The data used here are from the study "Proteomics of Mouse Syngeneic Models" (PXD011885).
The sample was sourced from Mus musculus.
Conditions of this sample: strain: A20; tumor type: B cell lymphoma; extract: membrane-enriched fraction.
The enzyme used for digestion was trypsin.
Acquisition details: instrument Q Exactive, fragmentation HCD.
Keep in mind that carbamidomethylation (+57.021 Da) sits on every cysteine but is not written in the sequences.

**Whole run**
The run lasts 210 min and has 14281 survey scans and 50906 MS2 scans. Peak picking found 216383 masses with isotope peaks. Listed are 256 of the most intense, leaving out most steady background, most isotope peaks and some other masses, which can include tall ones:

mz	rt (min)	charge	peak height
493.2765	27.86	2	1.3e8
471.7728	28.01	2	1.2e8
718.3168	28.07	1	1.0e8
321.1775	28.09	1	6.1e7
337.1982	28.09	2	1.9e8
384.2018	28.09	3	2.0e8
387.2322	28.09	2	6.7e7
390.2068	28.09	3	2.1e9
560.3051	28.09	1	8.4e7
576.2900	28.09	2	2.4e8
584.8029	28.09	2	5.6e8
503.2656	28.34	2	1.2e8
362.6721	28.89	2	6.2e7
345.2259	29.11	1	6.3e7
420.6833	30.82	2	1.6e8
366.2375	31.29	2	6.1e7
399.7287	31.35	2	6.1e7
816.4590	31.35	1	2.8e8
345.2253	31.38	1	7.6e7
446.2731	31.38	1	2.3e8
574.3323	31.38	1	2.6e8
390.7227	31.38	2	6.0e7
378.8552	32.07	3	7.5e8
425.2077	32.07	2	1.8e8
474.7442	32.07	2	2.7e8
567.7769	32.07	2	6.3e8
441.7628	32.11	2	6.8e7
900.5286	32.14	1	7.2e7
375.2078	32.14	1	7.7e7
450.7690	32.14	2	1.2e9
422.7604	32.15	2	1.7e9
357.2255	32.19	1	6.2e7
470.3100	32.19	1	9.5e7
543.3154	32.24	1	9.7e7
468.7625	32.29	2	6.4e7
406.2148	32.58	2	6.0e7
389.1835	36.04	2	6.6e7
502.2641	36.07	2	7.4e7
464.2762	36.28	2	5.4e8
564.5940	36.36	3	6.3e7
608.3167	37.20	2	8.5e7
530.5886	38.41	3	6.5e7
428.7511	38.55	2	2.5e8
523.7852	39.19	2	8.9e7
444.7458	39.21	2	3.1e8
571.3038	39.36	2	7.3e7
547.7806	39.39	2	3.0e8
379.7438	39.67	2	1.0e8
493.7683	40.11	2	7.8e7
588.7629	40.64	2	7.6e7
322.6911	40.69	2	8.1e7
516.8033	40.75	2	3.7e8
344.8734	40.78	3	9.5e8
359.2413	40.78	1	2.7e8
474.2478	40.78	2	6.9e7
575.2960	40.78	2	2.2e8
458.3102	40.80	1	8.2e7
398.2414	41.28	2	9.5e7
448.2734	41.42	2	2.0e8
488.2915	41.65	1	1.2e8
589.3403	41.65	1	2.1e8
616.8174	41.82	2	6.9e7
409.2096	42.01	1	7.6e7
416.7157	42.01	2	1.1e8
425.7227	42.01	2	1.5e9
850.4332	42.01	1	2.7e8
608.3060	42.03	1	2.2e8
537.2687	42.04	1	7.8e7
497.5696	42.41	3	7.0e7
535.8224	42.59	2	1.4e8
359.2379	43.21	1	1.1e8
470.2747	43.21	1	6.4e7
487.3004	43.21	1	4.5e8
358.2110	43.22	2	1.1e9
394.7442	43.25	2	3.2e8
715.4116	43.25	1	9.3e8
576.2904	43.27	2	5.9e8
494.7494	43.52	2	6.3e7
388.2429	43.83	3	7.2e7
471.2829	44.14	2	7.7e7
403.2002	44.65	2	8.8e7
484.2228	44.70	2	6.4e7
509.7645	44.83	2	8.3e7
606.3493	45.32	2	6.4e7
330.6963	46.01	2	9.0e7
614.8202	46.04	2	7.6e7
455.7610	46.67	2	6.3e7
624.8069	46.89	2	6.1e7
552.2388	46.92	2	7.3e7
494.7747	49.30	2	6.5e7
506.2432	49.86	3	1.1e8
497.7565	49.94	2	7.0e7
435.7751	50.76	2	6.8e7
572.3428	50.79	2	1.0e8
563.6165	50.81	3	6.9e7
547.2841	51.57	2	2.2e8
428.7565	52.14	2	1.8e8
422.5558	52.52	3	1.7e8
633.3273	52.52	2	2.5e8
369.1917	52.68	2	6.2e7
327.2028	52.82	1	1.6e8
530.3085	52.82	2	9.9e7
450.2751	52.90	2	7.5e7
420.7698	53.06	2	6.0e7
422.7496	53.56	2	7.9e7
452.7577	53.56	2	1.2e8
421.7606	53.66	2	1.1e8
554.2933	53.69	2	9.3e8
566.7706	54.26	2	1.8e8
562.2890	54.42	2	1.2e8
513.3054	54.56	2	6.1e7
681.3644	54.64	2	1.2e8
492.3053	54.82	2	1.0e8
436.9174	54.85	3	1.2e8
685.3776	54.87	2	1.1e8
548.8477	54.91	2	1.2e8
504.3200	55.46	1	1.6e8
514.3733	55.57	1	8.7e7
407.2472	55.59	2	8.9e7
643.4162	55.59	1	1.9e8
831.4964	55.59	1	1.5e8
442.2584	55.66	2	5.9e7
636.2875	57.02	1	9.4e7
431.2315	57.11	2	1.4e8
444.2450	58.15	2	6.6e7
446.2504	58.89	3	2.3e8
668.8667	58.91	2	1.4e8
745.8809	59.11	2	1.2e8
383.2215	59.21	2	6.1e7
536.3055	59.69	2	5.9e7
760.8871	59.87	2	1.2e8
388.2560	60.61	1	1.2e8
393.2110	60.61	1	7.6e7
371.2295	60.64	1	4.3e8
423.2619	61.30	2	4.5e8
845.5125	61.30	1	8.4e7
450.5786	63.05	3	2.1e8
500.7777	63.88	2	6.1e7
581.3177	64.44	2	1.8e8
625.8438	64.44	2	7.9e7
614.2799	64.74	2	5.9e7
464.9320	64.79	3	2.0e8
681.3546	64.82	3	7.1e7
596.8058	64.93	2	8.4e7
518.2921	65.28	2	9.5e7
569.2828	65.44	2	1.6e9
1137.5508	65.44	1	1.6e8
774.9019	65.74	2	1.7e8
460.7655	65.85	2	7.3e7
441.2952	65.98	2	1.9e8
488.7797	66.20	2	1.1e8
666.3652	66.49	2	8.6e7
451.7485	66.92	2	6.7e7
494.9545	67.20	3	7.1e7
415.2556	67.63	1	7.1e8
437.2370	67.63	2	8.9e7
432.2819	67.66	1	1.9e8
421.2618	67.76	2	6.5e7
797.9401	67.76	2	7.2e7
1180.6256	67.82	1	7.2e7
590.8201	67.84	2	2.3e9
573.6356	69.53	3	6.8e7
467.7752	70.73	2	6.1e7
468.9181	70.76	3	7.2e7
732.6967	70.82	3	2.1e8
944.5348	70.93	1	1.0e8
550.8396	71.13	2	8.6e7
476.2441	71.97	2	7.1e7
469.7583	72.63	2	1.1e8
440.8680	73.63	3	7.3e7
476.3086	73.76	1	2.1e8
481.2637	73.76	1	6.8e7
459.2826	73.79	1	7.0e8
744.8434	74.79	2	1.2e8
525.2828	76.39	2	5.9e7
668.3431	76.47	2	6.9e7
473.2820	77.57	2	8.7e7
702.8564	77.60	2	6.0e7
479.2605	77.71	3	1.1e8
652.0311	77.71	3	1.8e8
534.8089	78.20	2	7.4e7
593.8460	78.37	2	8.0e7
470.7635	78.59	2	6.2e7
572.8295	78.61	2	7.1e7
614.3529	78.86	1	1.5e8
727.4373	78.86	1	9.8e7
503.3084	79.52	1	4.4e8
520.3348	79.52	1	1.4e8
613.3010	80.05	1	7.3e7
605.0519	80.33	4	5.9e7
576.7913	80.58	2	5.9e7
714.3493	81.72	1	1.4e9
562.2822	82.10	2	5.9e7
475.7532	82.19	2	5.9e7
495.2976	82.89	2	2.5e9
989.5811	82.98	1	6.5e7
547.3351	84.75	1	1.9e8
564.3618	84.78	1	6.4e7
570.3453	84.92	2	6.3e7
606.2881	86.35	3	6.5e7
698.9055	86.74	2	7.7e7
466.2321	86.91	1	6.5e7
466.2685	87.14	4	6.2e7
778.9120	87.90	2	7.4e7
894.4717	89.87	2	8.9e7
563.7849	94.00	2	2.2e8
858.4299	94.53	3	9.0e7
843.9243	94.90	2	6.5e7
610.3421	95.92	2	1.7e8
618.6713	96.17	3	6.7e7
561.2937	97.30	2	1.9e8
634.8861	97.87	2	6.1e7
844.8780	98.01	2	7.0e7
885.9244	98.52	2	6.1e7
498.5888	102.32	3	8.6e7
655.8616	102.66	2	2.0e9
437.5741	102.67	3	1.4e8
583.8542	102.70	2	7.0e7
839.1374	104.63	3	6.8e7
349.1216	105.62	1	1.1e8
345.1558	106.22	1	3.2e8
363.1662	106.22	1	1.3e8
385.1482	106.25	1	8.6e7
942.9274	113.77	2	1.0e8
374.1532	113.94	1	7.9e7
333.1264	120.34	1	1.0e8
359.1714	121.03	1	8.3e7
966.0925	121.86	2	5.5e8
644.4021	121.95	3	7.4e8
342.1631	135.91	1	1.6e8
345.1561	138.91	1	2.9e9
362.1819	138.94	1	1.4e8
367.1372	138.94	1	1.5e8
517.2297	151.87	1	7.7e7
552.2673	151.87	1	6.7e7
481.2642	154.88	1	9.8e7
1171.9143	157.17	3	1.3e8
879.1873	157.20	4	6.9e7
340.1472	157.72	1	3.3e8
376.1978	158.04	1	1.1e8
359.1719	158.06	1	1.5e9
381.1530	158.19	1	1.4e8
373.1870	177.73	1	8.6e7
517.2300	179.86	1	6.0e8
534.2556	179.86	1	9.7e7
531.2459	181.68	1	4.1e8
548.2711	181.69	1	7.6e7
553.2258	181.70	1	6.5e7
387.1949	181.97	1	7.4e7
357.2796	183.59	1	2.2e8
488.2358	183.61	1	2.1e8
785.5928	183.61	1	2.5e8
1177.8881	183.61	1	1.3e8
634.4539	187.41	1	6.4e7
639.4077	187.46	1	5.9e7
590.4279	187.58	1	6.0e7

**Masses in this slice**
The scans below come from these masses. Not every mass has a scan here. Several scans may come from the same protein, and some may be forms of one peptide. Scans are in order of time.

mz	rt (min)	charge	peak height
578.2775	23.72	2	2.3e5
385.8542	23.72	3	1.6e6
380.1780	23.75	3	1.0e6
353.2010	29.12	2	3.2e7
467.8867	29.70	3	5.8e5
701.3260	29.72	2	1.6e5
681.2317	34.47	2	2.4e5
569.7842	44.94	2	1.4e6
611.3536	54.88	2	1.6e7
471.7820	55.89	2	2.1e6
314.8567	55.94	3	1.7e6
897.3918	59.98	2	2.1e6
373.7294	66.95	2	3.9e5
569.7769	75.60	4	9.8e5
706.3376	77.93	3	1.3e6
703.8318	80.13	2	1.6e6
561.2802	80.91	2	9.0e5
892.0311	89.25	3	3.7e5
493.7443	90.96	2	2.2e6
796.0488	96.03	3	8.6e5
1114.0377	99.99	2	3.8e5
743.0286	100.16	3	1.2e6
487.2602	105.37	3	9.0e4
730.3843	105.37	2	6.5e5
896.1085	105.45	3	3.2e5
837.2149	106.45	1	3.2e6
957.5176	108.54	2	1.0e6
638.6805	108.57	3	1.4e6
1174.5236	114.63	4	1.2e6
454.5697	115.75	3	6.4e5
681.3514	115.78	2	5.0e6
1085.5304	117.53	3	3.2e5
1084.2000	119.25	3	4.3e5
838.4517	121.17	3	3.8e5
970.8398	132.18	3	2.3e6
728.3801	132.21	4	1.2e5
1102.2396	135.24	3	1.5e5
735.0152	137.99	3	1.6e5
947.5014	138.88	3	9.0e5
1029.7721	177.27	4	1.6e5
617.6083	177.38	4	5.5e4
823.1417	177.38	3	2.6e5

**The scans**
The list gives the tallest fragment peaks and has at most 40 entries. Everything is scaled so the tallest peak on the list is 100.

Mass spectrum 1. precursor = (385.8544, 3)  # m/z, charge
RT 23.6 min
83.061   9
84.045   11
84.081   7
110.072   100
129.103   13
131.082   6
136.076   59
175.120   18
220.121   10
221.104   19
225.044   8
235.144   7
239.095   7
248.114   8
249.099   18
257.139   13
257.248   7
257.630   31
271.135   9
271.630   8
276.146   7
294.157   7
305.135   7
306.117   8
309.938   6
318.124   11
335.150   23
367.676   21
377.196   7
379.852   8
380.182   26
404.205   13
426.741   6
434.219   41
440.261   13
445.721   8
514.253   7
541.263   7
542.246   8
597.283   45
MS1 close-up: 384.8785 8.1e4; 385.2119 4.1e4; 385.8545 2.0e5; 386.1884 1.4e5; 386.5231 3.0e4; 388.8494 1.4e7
Best candidate: QHGVHYVCR
Confidence in the match: confident
From: Tapasin (Tapbp, Q9R233)
Ion assignments:
  84.045 imm(Q-17)
  110.072 imm(H)
  136.076 imm(Y)
  175.120 y1
  248.114 b2-18
  249.099 b2-17
  271.135 b5-18^2+
  271.630 b5-17^2+
  294.157 internal-HGV
  305.135 b3-18
  318.124 y2-17
  335.150 y2
  367.676 y5^2+
  379.852 precursor-18^3+
  380.182 precursor-17^3+
  404.205 b4-18
  434.219 y3
  445.721 y7^2+
  514.253 y8^2+
  541.263 b5-18
  542.246 b5-17
  597.283 y4

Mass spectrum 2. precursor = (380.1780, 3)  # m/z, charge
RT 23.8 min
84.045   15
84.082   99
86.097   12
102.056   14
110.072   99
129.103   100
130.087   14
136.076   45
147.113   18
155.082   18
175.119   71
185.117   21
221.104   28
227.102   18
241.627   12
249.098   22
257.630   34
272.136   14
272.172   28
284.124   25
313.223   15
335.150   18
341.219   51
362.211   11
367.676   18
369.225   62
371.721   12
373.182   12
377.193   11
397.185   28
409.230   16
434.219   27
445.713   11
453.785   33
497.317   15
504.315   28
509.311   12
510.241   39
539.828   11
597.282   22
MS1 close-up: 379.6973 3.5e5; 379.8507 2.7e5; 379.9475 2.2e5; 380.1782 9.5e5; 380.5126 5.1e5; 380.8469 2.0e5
Relative to scan 1, the neutral mass is about 17.03 Da lighter. Recurring here: scan 1's y1, y2, y3, y4, y5^2+ and y7^2+.
Best candidate: (pyro)-QHGVHYVCR
Confidence in the match: fairly confident
From: Tapasin (Tapbp, Q9R233)
Ion assignments:
  84.045 a1
  110.072 imm(H)
  136.076 imm(Y)
  175.119 y1
  221.104 a2
  249.098 b2
  335.150 y2
  367.676 y5^2+
  434.219 y3
  445.713 y7^2+
  597.282 y4
Probably mixed in: RDTHPGEPEKPPR (4+), giving b2 272.136, y2 272.172, y3 369.225, b3 373.182, y4 497.317, b4 510.241

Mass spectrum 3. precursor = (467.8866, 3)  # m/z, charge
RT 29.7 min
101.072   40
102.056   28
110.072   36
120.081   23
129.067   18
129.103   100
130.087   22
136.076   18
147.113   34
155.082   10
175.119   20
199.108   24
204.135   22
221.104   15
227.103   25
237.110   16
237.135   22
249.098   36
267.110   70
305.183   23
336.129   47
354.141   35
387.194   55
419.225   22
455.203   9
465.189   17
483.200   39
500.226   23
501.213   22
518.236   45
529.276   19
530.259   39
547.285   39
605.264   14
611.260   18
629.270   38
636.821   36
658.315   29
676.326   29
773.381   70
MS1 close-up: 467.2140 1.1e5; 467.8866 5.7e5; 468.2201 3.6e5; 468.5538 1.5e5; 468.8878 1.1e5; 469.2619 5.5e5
Best candidate: EHSFQPEQNTGK
Confidence in the match: confident
From: WD repeat-containing protein 18 (Wdr18, Q4VBE8)
Ion assignments:
  101.072 imm(Q)
  102.056 a1
  110.072 imm(H)
  120.081 imm(F)
  129.103 y1-18
  130.087 y1-17
  147.113 y1
  199.108 internal-PE-28
  204.135 y2
  227.103 internal-PE
  249.098 b2-18
  267.110 b2
  305.183 y3
  336.129 b3-18
  354.141 b3
  387.194 y7^2+
  419.225 y4
  483.200 b4-18
  500.226 internal-HSFQ
  501.213 b4
  529.276 y5-18
  530.259 y5-17
  547.285 y5
  611.260 b5-18
  629.270 b5
  658.315 y6-18
  676.326 y6
  773.381 y7

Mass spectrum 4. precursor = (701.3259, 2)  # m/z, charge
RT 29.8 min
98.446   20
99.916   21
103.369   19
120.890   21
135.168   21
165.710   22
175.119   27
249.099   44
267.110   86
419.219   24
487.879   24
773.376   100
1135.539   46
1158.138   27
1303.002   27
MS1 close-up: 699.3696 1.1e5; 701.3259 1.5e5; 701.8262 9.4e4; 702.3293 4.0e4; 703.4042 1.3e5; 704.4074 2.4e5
The same neutral mass as scan 3, in a different charge state and at about the same time. The peaks in common include that scan's b2, y4 and y7.
Best candidate: EHSFQPEQNTGK
Confidence in the match: fairly confident
From: WD repeat-containing protein 18 (Wdr18, Q4VBE8)
Ion assignments:
  249.099 b2-18
  267.110 b2
  419.219 y4
  773.376 y7
  1135.539 y10

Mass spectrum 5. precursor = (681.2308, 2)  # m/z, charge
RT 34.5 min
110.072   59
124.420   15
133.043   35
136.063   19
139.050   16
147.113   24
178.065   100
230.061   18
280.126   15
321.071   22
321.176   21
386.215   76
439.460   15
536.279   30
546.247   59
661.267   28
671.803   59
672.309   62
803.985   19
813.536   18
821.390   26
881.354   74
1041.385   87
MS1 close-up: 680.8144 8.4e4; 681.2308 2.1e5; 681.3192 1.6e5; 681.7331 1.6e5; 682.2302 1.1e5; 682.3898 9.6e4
Best candidate: CCCGYDCPNR
Confidence in the match: confident
From: Histone-lysine N-methyltransferase SUV39H1 (Suv39h1, O54864)
Ion assignments:
  133.043 a1
  321.071 b2
  386.215 y3
  546.247 y4
  661.267 y5
  881.354 y7
  1041.385 y8

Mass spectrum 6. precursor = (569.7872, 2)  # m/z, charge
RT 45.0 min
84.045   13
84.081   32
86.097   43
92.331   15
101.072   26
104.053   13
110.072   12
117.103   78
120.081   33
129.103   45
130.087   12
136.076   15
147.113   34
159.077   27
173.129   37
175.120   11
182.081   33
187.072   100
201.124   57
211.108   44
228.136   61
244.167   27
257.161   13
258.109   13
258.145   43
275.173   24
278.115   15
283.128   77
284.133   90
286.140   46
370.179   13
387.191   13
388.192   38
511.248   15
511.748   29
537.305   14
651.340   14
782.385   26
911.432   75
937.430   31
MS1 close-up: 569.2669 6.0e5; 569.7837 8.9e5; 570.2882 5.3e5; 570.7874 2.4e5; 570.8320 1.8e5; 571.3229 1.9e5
Best candidate: VQEMNYVQK
Confidence in the match: confident
From: Long-chain-fatty-acid--CoA ligase 4 (Acsl4, Q9QUJ7)
Ion assignments:
  84.045 imm(E-18)
  84.081 imm(K-17)
  101.072 imm(Q)
  104.053 imm(M)
  129.103 y1-18
  130.087 y1-17
  136.076 imm(Y)
  147.113 y1
  211.108 b2-17
  228.136 b2
  257.161 y2-18
  258.145 y2-17
  275.173 y2
  511.248 y8-18^2+
  537.305 y4
  651.340 y5
  782.385 y6
  911.432 y7

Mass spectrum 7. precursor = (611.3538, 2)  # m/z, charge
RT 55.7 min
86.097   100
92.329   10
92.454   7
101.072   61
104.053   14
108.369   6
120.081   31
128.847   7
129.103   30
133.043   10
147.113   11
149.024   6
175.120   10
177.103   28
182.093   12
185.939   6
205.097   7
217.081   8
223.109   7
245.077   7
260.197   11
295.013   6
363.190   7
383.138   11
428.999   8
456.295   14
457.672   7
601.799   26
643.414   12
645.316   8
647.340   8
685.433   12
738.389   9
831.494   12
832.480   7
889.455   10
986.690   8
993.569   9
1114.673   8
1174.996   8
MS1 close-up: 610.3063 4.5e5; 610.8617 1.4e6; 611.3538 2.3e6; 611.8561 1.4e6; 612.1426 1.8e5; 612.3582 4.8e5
Best candidate: no reliable match

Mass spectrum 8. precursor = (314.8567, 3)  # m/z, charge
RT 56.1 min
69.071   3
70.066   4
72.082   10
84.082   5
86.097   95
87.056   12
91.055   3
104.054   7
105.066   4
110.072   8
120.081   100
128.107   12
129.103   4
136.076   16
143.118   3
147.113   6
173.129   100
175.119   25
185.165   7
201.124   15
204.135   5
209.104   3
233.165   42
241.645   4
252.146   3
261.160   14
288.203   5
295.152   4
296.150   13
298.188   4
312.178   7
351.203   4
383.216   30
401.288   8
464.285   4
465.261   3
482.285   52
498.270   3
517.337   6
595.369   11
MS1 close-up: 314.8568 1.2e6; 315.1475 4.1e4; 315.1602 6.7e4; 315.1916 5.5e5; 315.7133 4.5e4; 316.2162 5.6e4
Best candidate: SIFLVAHR
Confidence in the match: confident
From: Signal peptidase complex subunit 2 (Spcs2, Q9CYN2)
Ion assignments:
  72.082 imm(V)
  86.097 imm(L/I)
  110.072 imm(H)
  120.081 imm(F)
  173.129 a2
  175.119 y1
  201.124 b2
  209.104 internal-AH
  233.165 internal-IF-28
  241.645 y4^2+
  261.160 internal-IF
  295.152 y2-17
  298.188 y5^2+
  312.178 y2
  383.216 y3
  465.261 y4-17
  482.285 y4
  595.369 y5

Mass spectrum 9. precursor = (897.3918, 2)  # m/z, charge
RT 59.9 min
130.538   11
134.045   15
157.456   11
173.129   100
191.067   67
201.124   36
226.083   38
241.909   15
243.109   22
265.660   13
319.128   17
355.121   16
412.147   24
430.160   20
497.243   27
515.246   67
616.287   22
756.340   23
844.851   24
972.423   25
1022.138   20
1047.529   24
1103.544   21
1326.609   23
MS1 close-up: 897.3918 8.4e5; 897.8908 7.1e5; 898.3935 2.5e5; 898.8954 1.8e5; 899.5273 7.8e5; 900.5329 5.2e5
Best candidate: TVENATSGETLEENGAGD
Confidence in the match: fairly confident
From: Proliferation-associated protein 2G4 (Pa2g4, P50580)
Ion assignments:
  134.045 y1
  173.129 a2
  191.067 y2
  201.124 b2
  243.109 internal-NGA
  319.128 y4
  430.160 internal-EENG
  515.246 b5
  972.423 b10-18

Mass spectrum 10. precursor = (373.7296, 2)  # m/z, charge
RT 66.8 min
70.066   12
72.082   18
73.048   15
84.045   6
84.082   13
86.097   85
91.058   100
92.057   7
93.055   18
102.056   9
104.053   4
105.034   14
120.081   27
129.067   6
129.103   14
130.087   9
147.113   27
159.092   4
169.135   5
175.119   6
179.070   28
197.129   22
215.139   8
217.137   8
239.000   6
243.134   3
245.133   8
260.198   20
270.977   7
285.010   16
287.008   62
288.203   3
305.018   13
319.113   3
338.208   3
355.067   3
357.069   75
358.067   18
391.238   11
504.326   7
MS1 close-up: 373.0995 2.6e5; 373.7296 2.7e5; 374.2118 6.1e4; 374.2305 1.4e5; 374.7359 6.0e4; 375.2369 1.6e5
Best candidate: no peptide assigned

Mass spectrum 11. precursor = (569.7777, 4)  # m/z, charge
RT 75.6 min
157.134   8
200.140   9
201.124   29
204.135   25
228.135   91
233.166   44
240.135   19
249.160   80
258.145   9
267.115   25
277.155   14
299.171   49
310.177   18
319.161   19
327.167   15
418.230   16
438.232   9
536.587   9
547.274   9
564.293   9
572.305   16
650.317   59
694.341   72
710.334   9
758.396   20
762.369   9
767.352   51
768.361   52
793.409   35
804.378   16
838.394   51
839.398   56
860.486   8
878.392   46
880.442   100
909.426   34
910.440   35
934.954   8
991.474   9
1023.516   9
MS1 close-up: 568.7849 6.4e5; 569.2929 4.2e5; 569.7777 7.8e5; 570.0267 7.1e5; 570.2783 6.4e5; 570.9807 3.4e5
Best candidate: YLMYVHNLAYDDKPDYQK
Confidence in the match: tentative
From: Serine/threonine-protein kinase VRK2 (Vrk2, Q8BN21), if the peptide is right
Ion assignments:
  249.160 a2
  258.145 y2-17
  277.155 b2
  438.232 y3
  650.317 y5
  934.954 y15^2+
  991.474 y16-18^2+

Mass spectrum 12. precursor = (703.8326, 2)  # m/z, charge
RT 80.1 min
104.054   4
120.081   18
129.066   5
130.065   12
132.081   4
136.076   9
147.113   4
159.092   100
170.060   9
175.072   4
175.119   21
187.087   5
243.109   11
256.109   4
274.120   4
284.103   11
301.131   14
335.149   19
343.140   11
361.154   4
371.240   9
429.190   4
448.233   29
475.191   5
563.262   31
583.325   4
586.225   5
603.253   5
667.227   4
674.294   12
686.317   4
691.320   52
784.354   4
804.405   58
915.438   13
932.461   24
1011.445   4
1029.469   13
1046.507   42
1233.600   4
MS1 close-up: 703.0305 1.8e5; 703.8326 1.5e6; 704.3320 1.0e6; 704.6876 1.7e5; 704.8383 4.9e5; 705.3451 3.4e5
Best candidate: SSWNQLQDLCR
Confidence in the match: confident
From: Histone-lysine N-methyltransferase SUV39H1 (Suv39h1, O54864)
Ion assignments:
  159.092 imm(W)
  175.072 b2
  175.119 y1
  243.109 internal-NQ
  256.109 internal-SW-18
  274.120 internal-SW
  301.131 internal-WN
  335.149 y2
  343.140 b3-18
  361.154 b3
  429.190 internal-WNQ
  448.233 y3
  475.191 b4
  563.262 y4
  586.225 b5-17
  603.253 b5
  674.294 y5-17
  691.320 y5
  804.405 y6
  915.438 y7-17
  932.461 y7
  1046.507 y8

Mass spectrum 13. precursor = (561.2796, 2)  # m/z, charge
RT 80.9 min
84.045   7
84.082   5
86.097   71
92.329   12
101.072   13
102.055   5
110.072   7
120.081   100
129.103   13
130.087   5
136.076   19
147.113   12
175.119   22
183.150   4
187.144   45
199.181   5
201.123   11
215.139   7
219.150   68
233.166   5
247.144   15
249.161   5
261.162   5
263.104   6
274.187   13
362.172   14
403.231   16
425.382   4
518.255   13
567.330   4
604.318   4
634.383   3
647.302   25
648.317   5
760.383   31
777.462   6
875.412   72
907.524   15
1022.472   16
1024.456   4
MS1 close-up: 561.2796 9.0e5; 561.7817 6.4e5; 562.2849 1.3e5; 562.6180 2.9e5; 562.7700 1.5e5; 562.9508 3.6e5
Best candidate: VFDLEDEVR
Confidence in the match: confident
From: WD repeat-containing protein 18 (Wdr18, Q4VBE8)
Ion assignments:
  84.045 imm(E-18)
  86.097 imm(L/I)
  102.055 imm(E)
  120.081 imm(F)
  175.119 y1
  219.150 a2
  247.144 b2
  263.104 internal-FD
  274.187 y2
  362.172 b3
  403.231 y3
  518.255 y4
  647.302 y5
  760.383 y6
  875.412 y7
  1022.472 y8

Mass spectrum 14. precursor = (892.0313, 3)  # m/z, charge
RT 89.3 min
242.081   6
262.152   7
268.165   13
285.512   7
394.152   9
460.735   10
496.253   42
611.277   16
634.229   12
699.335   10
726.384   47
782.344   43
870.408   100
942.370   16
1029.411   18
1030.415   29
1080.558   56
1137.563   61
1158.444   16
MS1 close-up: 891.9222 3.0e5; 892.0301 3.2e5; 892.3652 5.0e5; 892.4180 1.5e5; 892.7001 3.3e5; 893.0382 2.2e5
Best candidate: no confident match

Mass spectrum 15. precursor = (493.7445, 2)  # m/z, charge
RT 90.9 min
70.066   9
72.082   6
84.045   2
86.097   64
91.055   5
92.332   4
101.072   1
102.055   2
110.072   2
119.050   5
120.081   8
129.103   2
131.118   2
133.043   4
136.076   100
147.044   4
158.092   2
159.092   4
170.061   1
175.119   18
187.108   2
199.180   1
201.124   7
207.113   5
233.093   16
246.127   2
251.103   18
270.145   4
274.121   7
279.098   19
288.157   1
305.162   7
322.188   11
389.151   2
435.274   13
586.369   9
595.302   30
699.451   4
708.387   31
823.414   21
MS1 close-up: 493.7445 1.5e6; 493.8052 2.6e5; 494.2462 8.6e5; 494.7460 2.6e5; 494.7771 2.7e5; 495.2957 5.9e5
Best candidate: YDLCIFR
Confidence in the match: confident
From: Histone-lysine N-methyltransferase SUV39H1 (Suv39h1, O54864)
Ion assignments:
  86.097 imm(L/I)
  120.081 imm(F)
  133.043 imm(C(cam))
  136.076 imm(Y)
  158.092 y1-17
  175.119 y1
  246.127 internal-LC-28
  251.103 a2
  274.121 internal-LC
  279.098 b2
  305.162 y2-17
  322.188 y2
  389.151 internal-DLC
  435.274 y3
  595.302 y4
  708.387 y5
  823.414 y6

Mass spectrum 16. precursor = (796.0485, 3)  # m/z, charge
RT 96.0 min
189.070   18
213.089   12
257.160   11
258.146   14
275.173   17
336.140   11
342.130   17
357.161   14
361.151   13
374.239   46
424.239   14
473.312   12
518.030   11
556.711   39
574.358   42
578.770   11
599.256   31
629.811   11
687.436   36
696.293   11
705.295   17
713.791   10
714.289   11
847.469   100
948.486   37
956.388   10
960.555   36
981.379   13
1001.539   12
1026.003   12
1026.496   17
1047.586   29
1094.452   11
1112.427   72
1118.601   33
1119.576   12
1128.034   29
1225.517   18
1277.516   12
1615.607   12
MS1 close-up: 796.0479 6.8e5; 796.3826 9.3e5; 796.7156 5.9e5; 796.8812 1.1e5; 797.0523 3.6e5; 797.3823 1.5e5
Best candidate: MGFCTDREDINSLCLTVVQK
Confidence in the match: confident
From: Hydroxymethylglutaryl-CoA synthase, cytoplasmic (Hmgcs1, Q8JZK9)
Ion assignments:
  189.070 b2
  257.160 y2-18
  258.146 y2-17
  275.173 y2
  336.140 b3
  374.239 y3
  424.239 y7^2+
  473.312 y4
  556.711 b9^2+
  574.358 y5
  687.436 y6
  713.791 b12^2+
  714.289 b12^2+ M+1
  847.469 y7
  960.555 y8
  1026.003 y17^2+
  1026.496 y17^2+ M+1
  1047.586 y9
  1112.427 b9
  1128.034 y19^2+
  1225.517 b10

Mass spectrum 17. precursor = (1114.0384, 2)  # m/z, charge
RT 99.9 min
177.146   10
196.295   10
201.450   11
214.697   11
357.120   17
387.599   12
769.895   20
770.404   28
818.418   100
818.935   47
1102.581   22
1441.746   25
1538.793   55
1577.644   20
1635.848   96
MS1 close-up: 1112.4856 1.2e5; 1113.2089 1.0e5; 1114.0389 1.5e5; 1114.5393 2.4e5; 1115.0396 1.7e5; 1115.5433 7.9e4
Best candidate: QMNMSPPPGNAGPVIMSLEEK
Confidence in the match: tentative
From: Polyadenylate-binding protein 2 (Pabpn1, Q8CCS6), if the peptide is right
Ion assignments:
  357.120 b3-17
  769.895 y15^2+
  818.418 y16^2+
  1102.581 y10
  1441.746 y14
  1538.793 y15
  1635.848 y16

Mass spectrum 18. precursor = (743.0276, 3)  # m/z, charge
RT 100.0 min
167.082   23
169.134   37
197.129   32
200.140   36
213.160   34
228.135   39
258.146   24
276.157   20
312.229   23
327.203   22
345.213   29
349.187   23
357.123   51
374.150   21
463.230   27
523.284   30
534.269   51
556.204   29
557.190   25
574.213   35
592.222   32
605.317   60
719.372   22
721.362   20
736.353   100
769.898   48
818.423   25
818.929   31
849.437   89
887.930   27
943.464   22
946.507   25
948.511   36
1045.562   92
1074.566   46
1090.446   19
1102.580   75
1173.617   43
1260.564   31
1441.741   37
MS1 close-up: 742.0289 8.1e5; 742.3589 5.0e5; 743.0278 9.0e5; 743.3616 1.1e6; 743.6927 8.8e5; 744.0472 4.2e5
Best candidate: QMNMSPPPGNAGPVIMSLEEK
Confidence in the match: confident
From: Polyadenylate-binding protein 2 (Pabpn1, Q8CCS6)
Ion assignments:
  169.134 internal-PV-28
  197.129 internal-PV
  213.160 internal-VI
  258.146 y2-18
  276.157 y2
  349.187 internal-PPPG
  357.123 b3-17
  374.150 b3
  463.230 internal-PPPGN
  523.284 y9^2+
  534.269 internal-PPPGNA
  574.213 b5-18
  592.222 b5
  605.317 y5
  721.362 y14^2+
  736.353 y6
  769.898 y15^2+
  818.423 y16^2+
  818.929 y16^2+ M+1
  849.437 y7
  948.511 y8
  1045.562 y9
  1102.580 y10
  1173.617 y11
  1441.741 y14

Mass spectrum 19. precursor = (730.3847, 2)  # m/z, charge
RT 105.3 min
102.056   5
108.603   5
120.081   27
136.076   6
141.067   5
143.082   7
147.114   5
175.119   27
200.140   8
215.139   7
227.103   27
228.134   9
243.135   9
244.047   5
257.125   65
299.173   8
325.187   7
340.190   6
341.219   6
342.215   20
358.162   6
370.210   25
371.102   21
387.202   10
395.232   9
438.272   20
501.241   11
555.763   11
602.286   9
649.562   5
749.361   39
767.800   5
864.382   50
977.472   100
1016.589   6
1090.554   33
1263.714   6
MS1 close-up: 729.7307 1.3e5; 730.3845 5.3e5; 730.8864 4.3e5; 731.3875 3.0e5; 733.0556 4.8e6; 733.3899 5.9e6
Best candidate: AANLLLDFTNPDR
Confidence in the match: confident
From: Serine/threonine-protein kinase VRK2 (Vrk2, Q8BN21)
Ion assignments:
  120.081 imm(F)
  143.082 b2
  175.119 y1
  200.140 internal-NL-28
  228.134 internal-NL
  257.125 b3
  299.173 internal-ANL
  341.219 internal-NLL
  342.215 a4
  370.210 b4
  387.202 y3
  501.241 y4
  602.286 y5
  749.361 y6
  864.382 y7
  977.472 y8
  1090.554 y9

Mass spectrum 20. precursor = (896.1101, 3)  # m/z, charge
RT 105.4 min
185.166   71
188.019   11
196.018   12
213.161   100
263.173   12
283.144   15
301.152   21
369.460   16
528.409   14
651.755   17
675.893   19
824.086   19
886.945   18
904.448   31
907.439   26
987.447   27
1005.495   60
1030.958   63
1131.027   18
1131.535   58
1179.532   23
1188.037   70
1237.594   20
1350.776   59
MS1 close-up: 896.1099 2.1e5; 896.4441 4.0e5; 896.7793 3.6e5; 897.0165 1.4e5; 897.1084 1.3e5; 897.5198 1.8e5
Best candidate: VLVNSLSCDQSTTYLTHCFATLR
Confidence in the match: fairly confident
From: Dedicator of cytokinesis protein 8 (Dock8, Q8C147)
Ion assignments:
  185.166 a2
  213.161 b2
  301.152 internal-VNS
  904.448 y7
  907.439 y15^2+
  987.447 y16^2+
  1005.495 y8
  1030.958 y17^2+
  1131.027 y19^2+
  1179.532 y20-17^2+
  1188.037 y20^2+
  1237.594 y21^2+

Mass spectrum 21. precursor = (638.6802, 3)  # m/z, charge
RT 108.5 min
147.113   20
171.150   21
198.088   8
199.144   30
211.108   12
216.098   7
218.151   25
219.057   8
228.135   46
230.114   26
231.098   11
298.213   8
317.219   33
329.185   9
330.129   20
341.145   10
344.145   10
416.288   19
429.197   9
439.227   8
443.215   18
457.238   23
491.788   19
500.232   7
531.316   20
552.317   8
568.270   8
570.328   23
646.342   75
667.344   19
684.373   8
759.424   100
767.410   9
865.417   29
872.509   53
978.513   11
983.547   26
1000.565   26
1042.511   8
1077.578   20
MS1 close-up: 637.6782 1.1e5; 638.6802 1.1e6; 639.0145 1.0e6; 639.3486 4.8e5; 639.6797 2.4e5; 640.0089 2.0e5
Best candidate: VQTQLNTEQLIDDVVAK
Confidence in the match: confident
From: UAP56-interacting factor (Fyttd1, Q91Z49)
Ion assignments:
  147.113 y1
  171.150 internal-VV-28
  198.088 internal-NT-18
  199.144 internal-VV
  211.108 b2-17
  216.098 internal-NT
  218.151 y2
  228.135 b2
  230.114 internal-QT
  231.098 internal-TE
  317.219 y3
  329.185 b3
  330.129 internal-DDV
  344.145 internal-IDD
  416.288 y4
  429.197 internal-DDVV
  439.227 b4-18
  443.215 internal-IDDV
  457.238 b4
  491.788 y9-18^2+
  531.316 y5
  552.317 b5-18
  570.328 b5
  646.342 y6
  667.344 b6-17
  684.373 b6
  759.424 y7
  767.410 b7-18
  872.509 y8
  983.547 y9-17
  1000.565 y9
  1042.511 b9

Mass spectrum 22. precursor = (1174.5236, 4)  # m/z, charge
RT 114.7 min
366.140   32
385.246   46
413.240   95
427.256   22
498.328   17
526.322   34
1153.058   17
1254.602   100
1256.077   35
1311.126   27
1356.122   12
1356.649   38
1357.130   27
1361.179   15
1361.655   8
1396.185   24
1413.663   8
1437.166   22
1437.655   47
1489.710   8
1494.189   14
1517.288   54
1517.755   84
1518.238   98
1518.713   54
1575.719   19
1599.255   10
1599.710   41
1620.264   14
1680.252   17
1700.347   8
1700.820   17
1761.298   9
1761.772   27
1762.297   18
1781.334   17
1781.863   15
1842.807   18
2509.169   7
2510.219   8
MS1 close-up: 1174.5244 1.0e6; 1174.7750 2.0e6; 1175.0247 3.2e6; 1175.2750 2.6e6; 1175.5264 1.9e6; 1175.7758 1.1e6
Best candidate: unidentified

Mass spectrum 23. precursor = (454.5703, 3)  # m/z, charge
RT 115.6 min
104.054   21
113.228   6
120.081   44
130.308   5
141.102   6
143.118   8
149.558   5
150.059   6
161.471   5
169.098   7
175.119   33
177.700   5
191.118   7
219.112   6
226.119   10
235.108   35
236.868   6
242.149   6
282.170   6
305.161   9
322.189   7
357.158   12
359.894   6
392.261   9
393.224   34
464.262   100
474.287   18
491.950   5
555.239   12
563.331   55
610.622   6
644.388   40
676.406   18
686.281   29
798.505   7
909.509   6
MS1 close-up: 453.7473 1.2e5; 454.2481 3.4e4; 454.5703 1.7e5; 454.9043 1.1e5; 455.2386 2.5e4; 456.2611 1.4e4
Best candidate: VDDPAGMLVAAFR
Confidence in the match: confident
From: a variant or close relative of Tapasin (Tapbp, Q9R233)
Ion assignments:
  104.054 imm(M)
  120.081 imm(F)
  141.102 internal-PA-28
  169.098 internal-PA
  175.119 y1
  191.118 internal-AF-28
  219.112 internal-AF
  226.119 internal-PAG
  242.149 internal-VAA
  282.170 y5^2+
  305.161 y2-17
  322.189 y2
  357.158 internal-PAGM
  393.224 y3
  464.262 y4
  555.239 b6
  563.331 y5
  686.281 b7

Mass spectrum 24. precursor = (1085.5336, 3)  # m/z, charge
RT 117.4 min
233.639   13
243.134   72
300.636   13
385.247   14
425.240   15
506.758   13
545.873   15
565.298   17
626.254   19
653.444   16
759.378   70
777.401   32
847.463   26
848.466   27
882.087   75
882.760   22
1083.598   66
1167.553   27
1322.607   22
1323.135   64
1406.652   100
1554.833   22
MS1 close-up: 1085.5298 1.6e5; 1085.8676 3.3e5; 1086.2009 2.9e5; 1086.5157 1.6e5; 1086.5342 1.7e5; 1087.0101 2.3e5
Best candidate: LEISPAPDVMNCCLTPEMLPVKPFPENR
Confidence in the match: fairly confident
From: Dedicator of cytokinesis protein 8 (Dock8, Q8C147)
Ion assignments:
  243.134 b2
  425.240 b4-18
  759.378 y6
  777.401 y13^2+
  1083.598 y9
  1167.553 b11
  1322.607 y22^2+
  1406.652 y24^2+

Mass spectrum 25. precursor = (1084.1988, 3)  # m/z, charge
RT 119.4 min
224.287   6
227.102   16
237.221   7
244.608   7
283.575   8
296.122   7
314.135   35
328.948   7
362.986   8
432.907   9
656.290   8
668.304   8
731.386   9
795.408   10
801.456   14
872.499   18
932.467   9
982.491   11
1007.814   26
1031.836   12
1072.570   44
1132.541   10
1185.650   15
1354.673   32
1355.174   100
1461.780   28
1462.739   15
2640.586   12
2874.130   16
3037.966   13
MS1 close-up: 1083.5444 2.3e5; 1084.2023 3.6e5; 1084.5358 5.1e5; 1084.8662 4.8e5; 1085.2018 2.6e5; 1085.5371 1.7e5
Best candidate: SAAPESPGYQWLSDGSGVFEIAEASGVRPGTK
Confidence in the match: tentative
From: Heat shock protein 75 kDa, mitochondrial (Trap1, Q9CQN1), if the peptide is right
Ion assignments:
  296.122 internal-PES-18
  314.135 internal-PES
  731.386 y14^2+
  801.456 y8
  872.499 y9
  982.491 y20^2+
  1072.570 y11
  1185.650 y12
  1354.673 y26^2+
  1355.174 y26^2+ M+1
  1461.780 y14

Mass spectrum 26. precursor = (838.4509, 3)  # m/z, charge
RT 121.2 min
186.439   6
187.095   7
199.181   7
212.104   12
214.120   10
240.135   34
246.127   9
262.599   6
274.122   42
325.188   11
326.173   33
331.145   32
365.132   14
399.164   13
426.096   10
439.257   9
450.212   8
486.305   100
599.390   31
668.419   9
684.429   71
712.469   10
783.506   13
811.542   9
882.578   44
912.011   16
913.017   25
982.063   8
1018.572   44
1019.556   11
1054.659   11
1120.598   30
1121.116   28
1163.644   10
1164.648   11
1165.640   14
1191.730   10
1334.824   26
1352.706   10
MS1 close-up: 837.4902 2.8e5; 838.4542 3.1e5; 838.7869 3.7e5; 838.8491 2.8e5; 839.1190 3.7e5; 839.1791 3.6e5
Best candidate: LCGFGGVLSCGLTHTAVVPLDLVK
Confidence in the match: fairly confident
From: Solute carrier family 25 member 3 (Slc25a3, Q8VEM8)
Ion assignments:
  214.120 internal-GGV
  246.127 a2
  274.122 b2
  326.173 internal-PLD
  331.145 b3
  365.132 internal-CGF
  439.257 internal-PLDL
  684.429 y6
  783.506 y7
  882.578 y8
  912.011 y17^2+
  1018.572 y20^2+
  1054.659 y10
  1120.598 y22^2+
  1191.730 y11

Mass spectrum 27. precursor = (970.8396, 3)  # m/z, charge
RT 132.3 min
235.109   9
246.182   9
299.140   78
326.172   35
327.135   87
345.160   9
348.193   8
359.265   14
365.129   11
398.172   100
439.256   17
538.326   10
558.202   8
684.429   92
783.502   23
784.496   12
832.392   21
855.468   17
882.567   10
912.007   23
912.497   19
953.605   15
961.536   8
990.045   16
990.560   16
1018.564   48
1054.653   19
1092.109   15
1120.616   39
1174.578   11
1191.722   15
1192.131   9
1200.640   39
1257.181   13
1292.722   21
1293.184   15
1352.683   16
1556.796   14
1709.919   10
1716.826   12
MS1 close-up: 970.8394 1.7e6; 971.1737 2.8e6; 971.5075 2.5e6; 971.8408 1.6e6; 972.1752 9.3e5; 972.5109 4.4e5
Relative to scan 26, this peptide measures about 397.17 Da heavier. Recurring here: scan 26's y6, y7, y8, y10, y11, y17^2+, y20^2+ and y22^2+.
Best candidate: YYALCGFGGVLSCGLTHTAVVPLDLVK
Confidence in the match: confident
From: Solute carrier family 25 member 3 (Slc25a3, Q8VEM8)
Ion assignments:
  235.109 internal-YA
  246.182 y2
  299.140 a2
  326.172 internal-PLD
  327.135 b2
  345.160 internal-ALC
  348.193 internal-YAL
  359.265 y3
  365.129 internal-CGF
  398.172 b3
  439.256 internal-PLDL
  538.326 internal-PLDLV
  684.429 y6
  783.502 y7
  855.468 y16^2+
  882.567 y8
  912.007 y17^2+
  953.605 y9
  961.536 y18^2+
  990.045 y19^2+
  1018.564 y20^2+
  1054.653 y10
  1092.109 y21^2+
  1120.616 y22^2+
  1191.722 y11
  1192.131 y23-17^2+
  1200.640 y23^2+
  1257.181 y24^2+
  1709.919 y16

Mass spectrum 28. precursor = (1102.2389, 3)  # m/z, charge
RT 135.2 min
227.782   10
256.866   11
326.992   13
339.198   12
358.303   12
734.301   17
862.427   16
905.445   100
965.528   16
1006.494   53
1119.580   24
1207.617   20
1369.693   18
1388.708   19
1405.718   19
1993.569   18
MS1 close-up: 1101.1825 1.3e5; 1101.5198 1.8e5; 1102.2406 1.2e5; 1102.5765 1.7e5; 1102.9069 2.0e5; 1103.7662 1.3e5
Best candidate: LEAFTQATPVPLEFVQQAQSLTPQDYNLR
Confidence in the match: tentative
From: Protein PRRC1 (Prrc1, Q3UPH1), if the peptide is right
Ion assignments:
  862.427 b8
  905.445 y7
  1006.494 y8
  1119.580 y9
  1405.718 y12

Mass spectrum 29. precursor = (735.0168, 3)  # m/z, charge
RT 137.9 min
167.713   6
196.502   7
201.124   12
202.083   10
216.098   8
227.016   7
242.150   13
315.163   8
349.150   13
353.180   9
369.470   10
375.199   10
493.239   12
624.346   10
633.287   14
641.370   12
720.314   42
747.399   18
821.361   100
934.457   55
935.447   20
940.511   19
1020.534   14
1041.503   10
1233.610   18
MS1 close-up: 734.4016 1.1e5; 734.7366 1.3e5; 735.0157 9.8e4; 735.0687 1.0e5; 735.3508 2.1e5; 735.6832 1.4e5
Best candidate: NSFVMEYVGEIITSEEAER
Confidence in the match: fairly confident
From: Histone-lysine N-methyltransferase SUV39H1 (Suv39h1, O54864)
Ion assignments:
  202.083 b2
  349.150 b3
  375.199 y3
  633.287 y5
  720.314 y6
  821.361 y7
  934.457 y8
  1233.610 y11

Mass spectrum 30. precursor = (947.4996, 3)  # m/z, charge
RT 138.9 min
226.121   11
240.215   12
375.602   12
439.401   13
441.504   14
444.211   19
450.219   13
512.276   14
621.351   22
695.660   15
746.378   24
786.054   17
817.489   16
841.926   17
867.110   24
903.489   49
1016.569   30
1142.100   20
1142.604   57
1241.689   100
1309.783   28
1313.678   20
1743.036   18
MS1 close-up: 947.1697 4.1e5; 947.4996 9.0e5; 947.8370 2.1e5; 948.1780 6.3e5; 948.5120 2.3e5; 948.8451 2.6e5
Best candidate: unassigned

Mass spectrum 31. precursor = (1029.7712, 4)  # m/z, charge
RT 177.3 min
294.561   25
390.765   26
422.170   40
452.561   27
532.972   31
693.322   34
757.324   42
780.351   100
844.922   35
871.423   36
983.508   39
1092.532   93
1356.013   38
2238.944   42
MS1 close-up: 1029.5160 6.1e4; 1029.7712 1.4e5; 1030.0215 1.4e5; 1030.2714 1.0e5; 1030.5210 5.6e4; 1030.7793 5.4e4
Best candidate: AELDQEALISGNLATEANLIILDMQENIIQASSALDCK selected as M+1
Confidence in the match: doubtful
Not ruled out: AELDQEALISGNLATEAN(deam)LIILDMQENIIQASSALDCK (doubtful); AELDQEALISGN(deam)LATEANLIILDMQENIIQASSALDCK (doubtful); AELDQEALISGNLATEANLIILDMQEN(deam)IIQASSALDCK (doubtful)
From: Dedicator of cytokinesis protein 8 (Dock8, Q8C147), if the peptide is right
Ion assignments for the first candidate:
  422.170 y3
  693.322 y6
  757.324 b7
  780.351 y7
  983.508 b9
  1092.532 y10

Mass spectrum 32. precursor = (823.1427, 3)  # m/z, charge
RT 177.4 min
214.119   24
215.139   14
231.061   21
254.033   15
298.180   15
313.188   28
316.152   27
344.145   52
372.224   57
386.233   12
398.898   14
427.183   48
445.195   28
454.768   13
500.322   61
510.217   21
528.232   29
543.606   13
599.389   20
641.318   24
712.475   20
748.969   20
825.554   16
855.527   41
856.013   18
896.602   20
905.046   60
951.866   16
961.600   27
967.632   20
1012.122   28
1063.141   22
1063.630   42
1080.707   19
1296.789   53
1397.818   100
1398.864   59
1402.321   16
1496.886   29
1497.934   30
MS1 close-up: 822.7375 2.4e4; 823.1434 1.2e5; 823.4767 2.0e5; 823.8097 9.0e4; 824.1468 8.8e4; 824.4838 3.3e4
Best candidate: DDITTIVNVVTSEIAALLVKPQK
Confidence in the match: confident
From: Dedicator of cytokinesis protein 8 (Dock8, Q8C147)
Ion assignments:
  214.119 internal-VN
  215.139 internal-IT
  231.061 b2
  313.188 internal-VNV
  316.152 a3
  344.145 b3
  372.224 y3
  427.183 b4-18
  445.195 b4
  500.322 y4
  528.232 b5-18
  599.389 y5
  641.318 b6-18
  712.475 y6
  748.969 y14^2+
  825.554 y7
  855.527 y16^2+
  896.602 y8
  905.046 y17^2+
  961.600 y18^2+
  967.632 y9
  1012.122 y19^2+
  1080.707 y10
  1296.789 y12
  1397.818 y13
  1496.886 y14

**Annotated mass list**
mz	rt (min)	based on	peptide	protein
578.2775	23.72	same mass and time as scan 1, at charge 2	QHGVHYVCR	Tapbp
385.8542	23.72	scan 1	QHGVHYVCR	Tapbp
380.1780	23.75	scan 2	(pyro)-QHGVHYVCR	Tapbp
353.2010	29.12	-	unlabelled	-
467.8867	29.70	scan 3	EHSFQPEQNTGK	Wdr18
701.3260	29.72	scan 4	EHSFQPEQNTGK	Wdr18
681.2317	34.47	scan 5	CCCGYDCPNR	Suv39h1
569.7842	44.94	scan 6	VQEMNYVQK	Acsl4
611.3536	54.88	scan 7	unlabelled	-
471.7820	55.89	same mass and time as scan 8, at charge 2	SIFLVAHR	Spcs2
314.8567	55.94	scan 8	SIFLVAHR	Spcs2
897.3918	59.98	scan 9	TVENATSGETLEENGAGD	Pa2g4
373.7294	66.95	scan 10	unlabelled	-
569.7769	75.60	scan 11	YLMYVHNLAYDDKPDYQK (uncertain)	Vrk2, if the peptide is right
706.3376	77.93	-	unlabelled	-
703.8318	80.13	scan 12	SSWNQLQDLCR	Suv39h1
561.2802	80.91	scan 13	VFDLEDEVR	Wdr18
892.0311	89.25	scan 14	unlabelled	-
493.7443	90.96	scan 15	YDLCIFR	Suv39h1
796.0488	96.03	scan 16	MGFCTDREDINSLCLTVVQK	Hmgcs1
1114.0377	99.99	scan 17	QMNMSPPPGNAGPVIMSLEEK (uncertain)	Pabpn1, if the peptide is right
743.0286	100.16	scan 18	QMNMSPPPGNAGPVIMSLEEK	Pabpn1
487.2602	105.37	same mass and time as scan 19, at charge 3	AANLLLDFTNPDR	Vrk2
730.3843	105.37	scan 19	AANLLLDFTNPDR	Vrk2
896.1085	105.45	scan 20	VLVNSLSCDQSTTYLTHCFATLR	Dock8
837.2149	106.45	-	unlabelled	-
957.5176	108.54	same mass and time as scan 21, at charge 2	VQTQLNTEQLIDDVVAK	Fyttd1
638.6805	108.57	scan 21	VQTQLNTEQLIDDVVAK	Fyttd1
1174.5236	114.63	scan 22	unlabelled	-
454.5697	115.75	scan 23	VDDPAGMLVAAFR	a variant or close relative of Tapbp
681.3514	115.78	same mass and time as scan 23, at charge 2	VDDPAGMLVAAFR	a variant or close relative of Tapbp
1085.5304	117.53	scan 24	LEISPAPDVMNCCLTPEMLPVKPFPENR	Dock8
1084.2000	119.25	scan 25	SAAPESPGYQWLSDGSGVFEIAEASGVRPGTK (uncertain)	Trap1, if the peptide is right
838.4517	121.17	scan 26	LCGFGGVLSCGLTHTAVVPLDLVK	Slc25a3
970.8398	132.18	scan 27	YYALCGFGGVLSCGLTHTAVVPLDLVK	Slc25a3
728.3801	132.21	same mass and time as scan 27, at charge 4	YYALCGFGGVLSCGLTHTAVVPLDLVK	Slc25a3
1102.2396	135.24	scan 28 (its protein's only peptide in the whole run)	LEAFTQATPVPLEFVQQAQSLTPQDYNLR (uncertain)	Prrc1, if the peptide is right (rests on one peptide)
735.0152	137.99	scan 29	NSFVMEYVGEIITSEEAER	Suv39h1
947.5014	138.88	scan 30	unlabelled	-
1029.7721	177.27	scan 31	AELDQEALISGNLATEANLIILDMQENIIQASSALDCK selected as M+1 (only a guess)	Dock8, if the peptide is right
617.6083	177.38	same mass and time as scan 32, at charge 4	DDITTIVNVVTSEIAALLVKPQK	Dock8
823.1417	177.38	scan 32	DDITTIVNVVTSEIAALLVKPQK	Dock8

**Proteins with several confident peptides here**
- Scans 1, 2 and 23: 2 peptides of Tapasin (Tapbp, Q9R233) or of its close relatives.
- Scans 3, 4 and 13: 2 peptides of WD repeat-containing protein 18 (Wdr18, Q4VBE8). These scans cover residues 252-263 and 401-409 of its 431 residues.
- Scans 5, 12, 15 and 29: 4 peptides of Histone-lysine N-methyltransferase SUV39H1 (Suv39h1, O54864). These scans cover residues 14-24, 226-235, 243-249 and 267-285 of its 412 residues.
- Scans 20, 24 and 32: 3 peptides of Dedicator of cytokinesis protein 8 (Dock8, Q8C147). These scans cover residues 511-538, 1019-1041 and 1465-1487 of its 2100 residues. Scan 31 may belong here too.
- Scans 26 and 27: 2 peptides of Solute carrier family 25 member 3 (Slc25a3, Q8VEM8). These scans cover residues 59-85 of its 357 residues.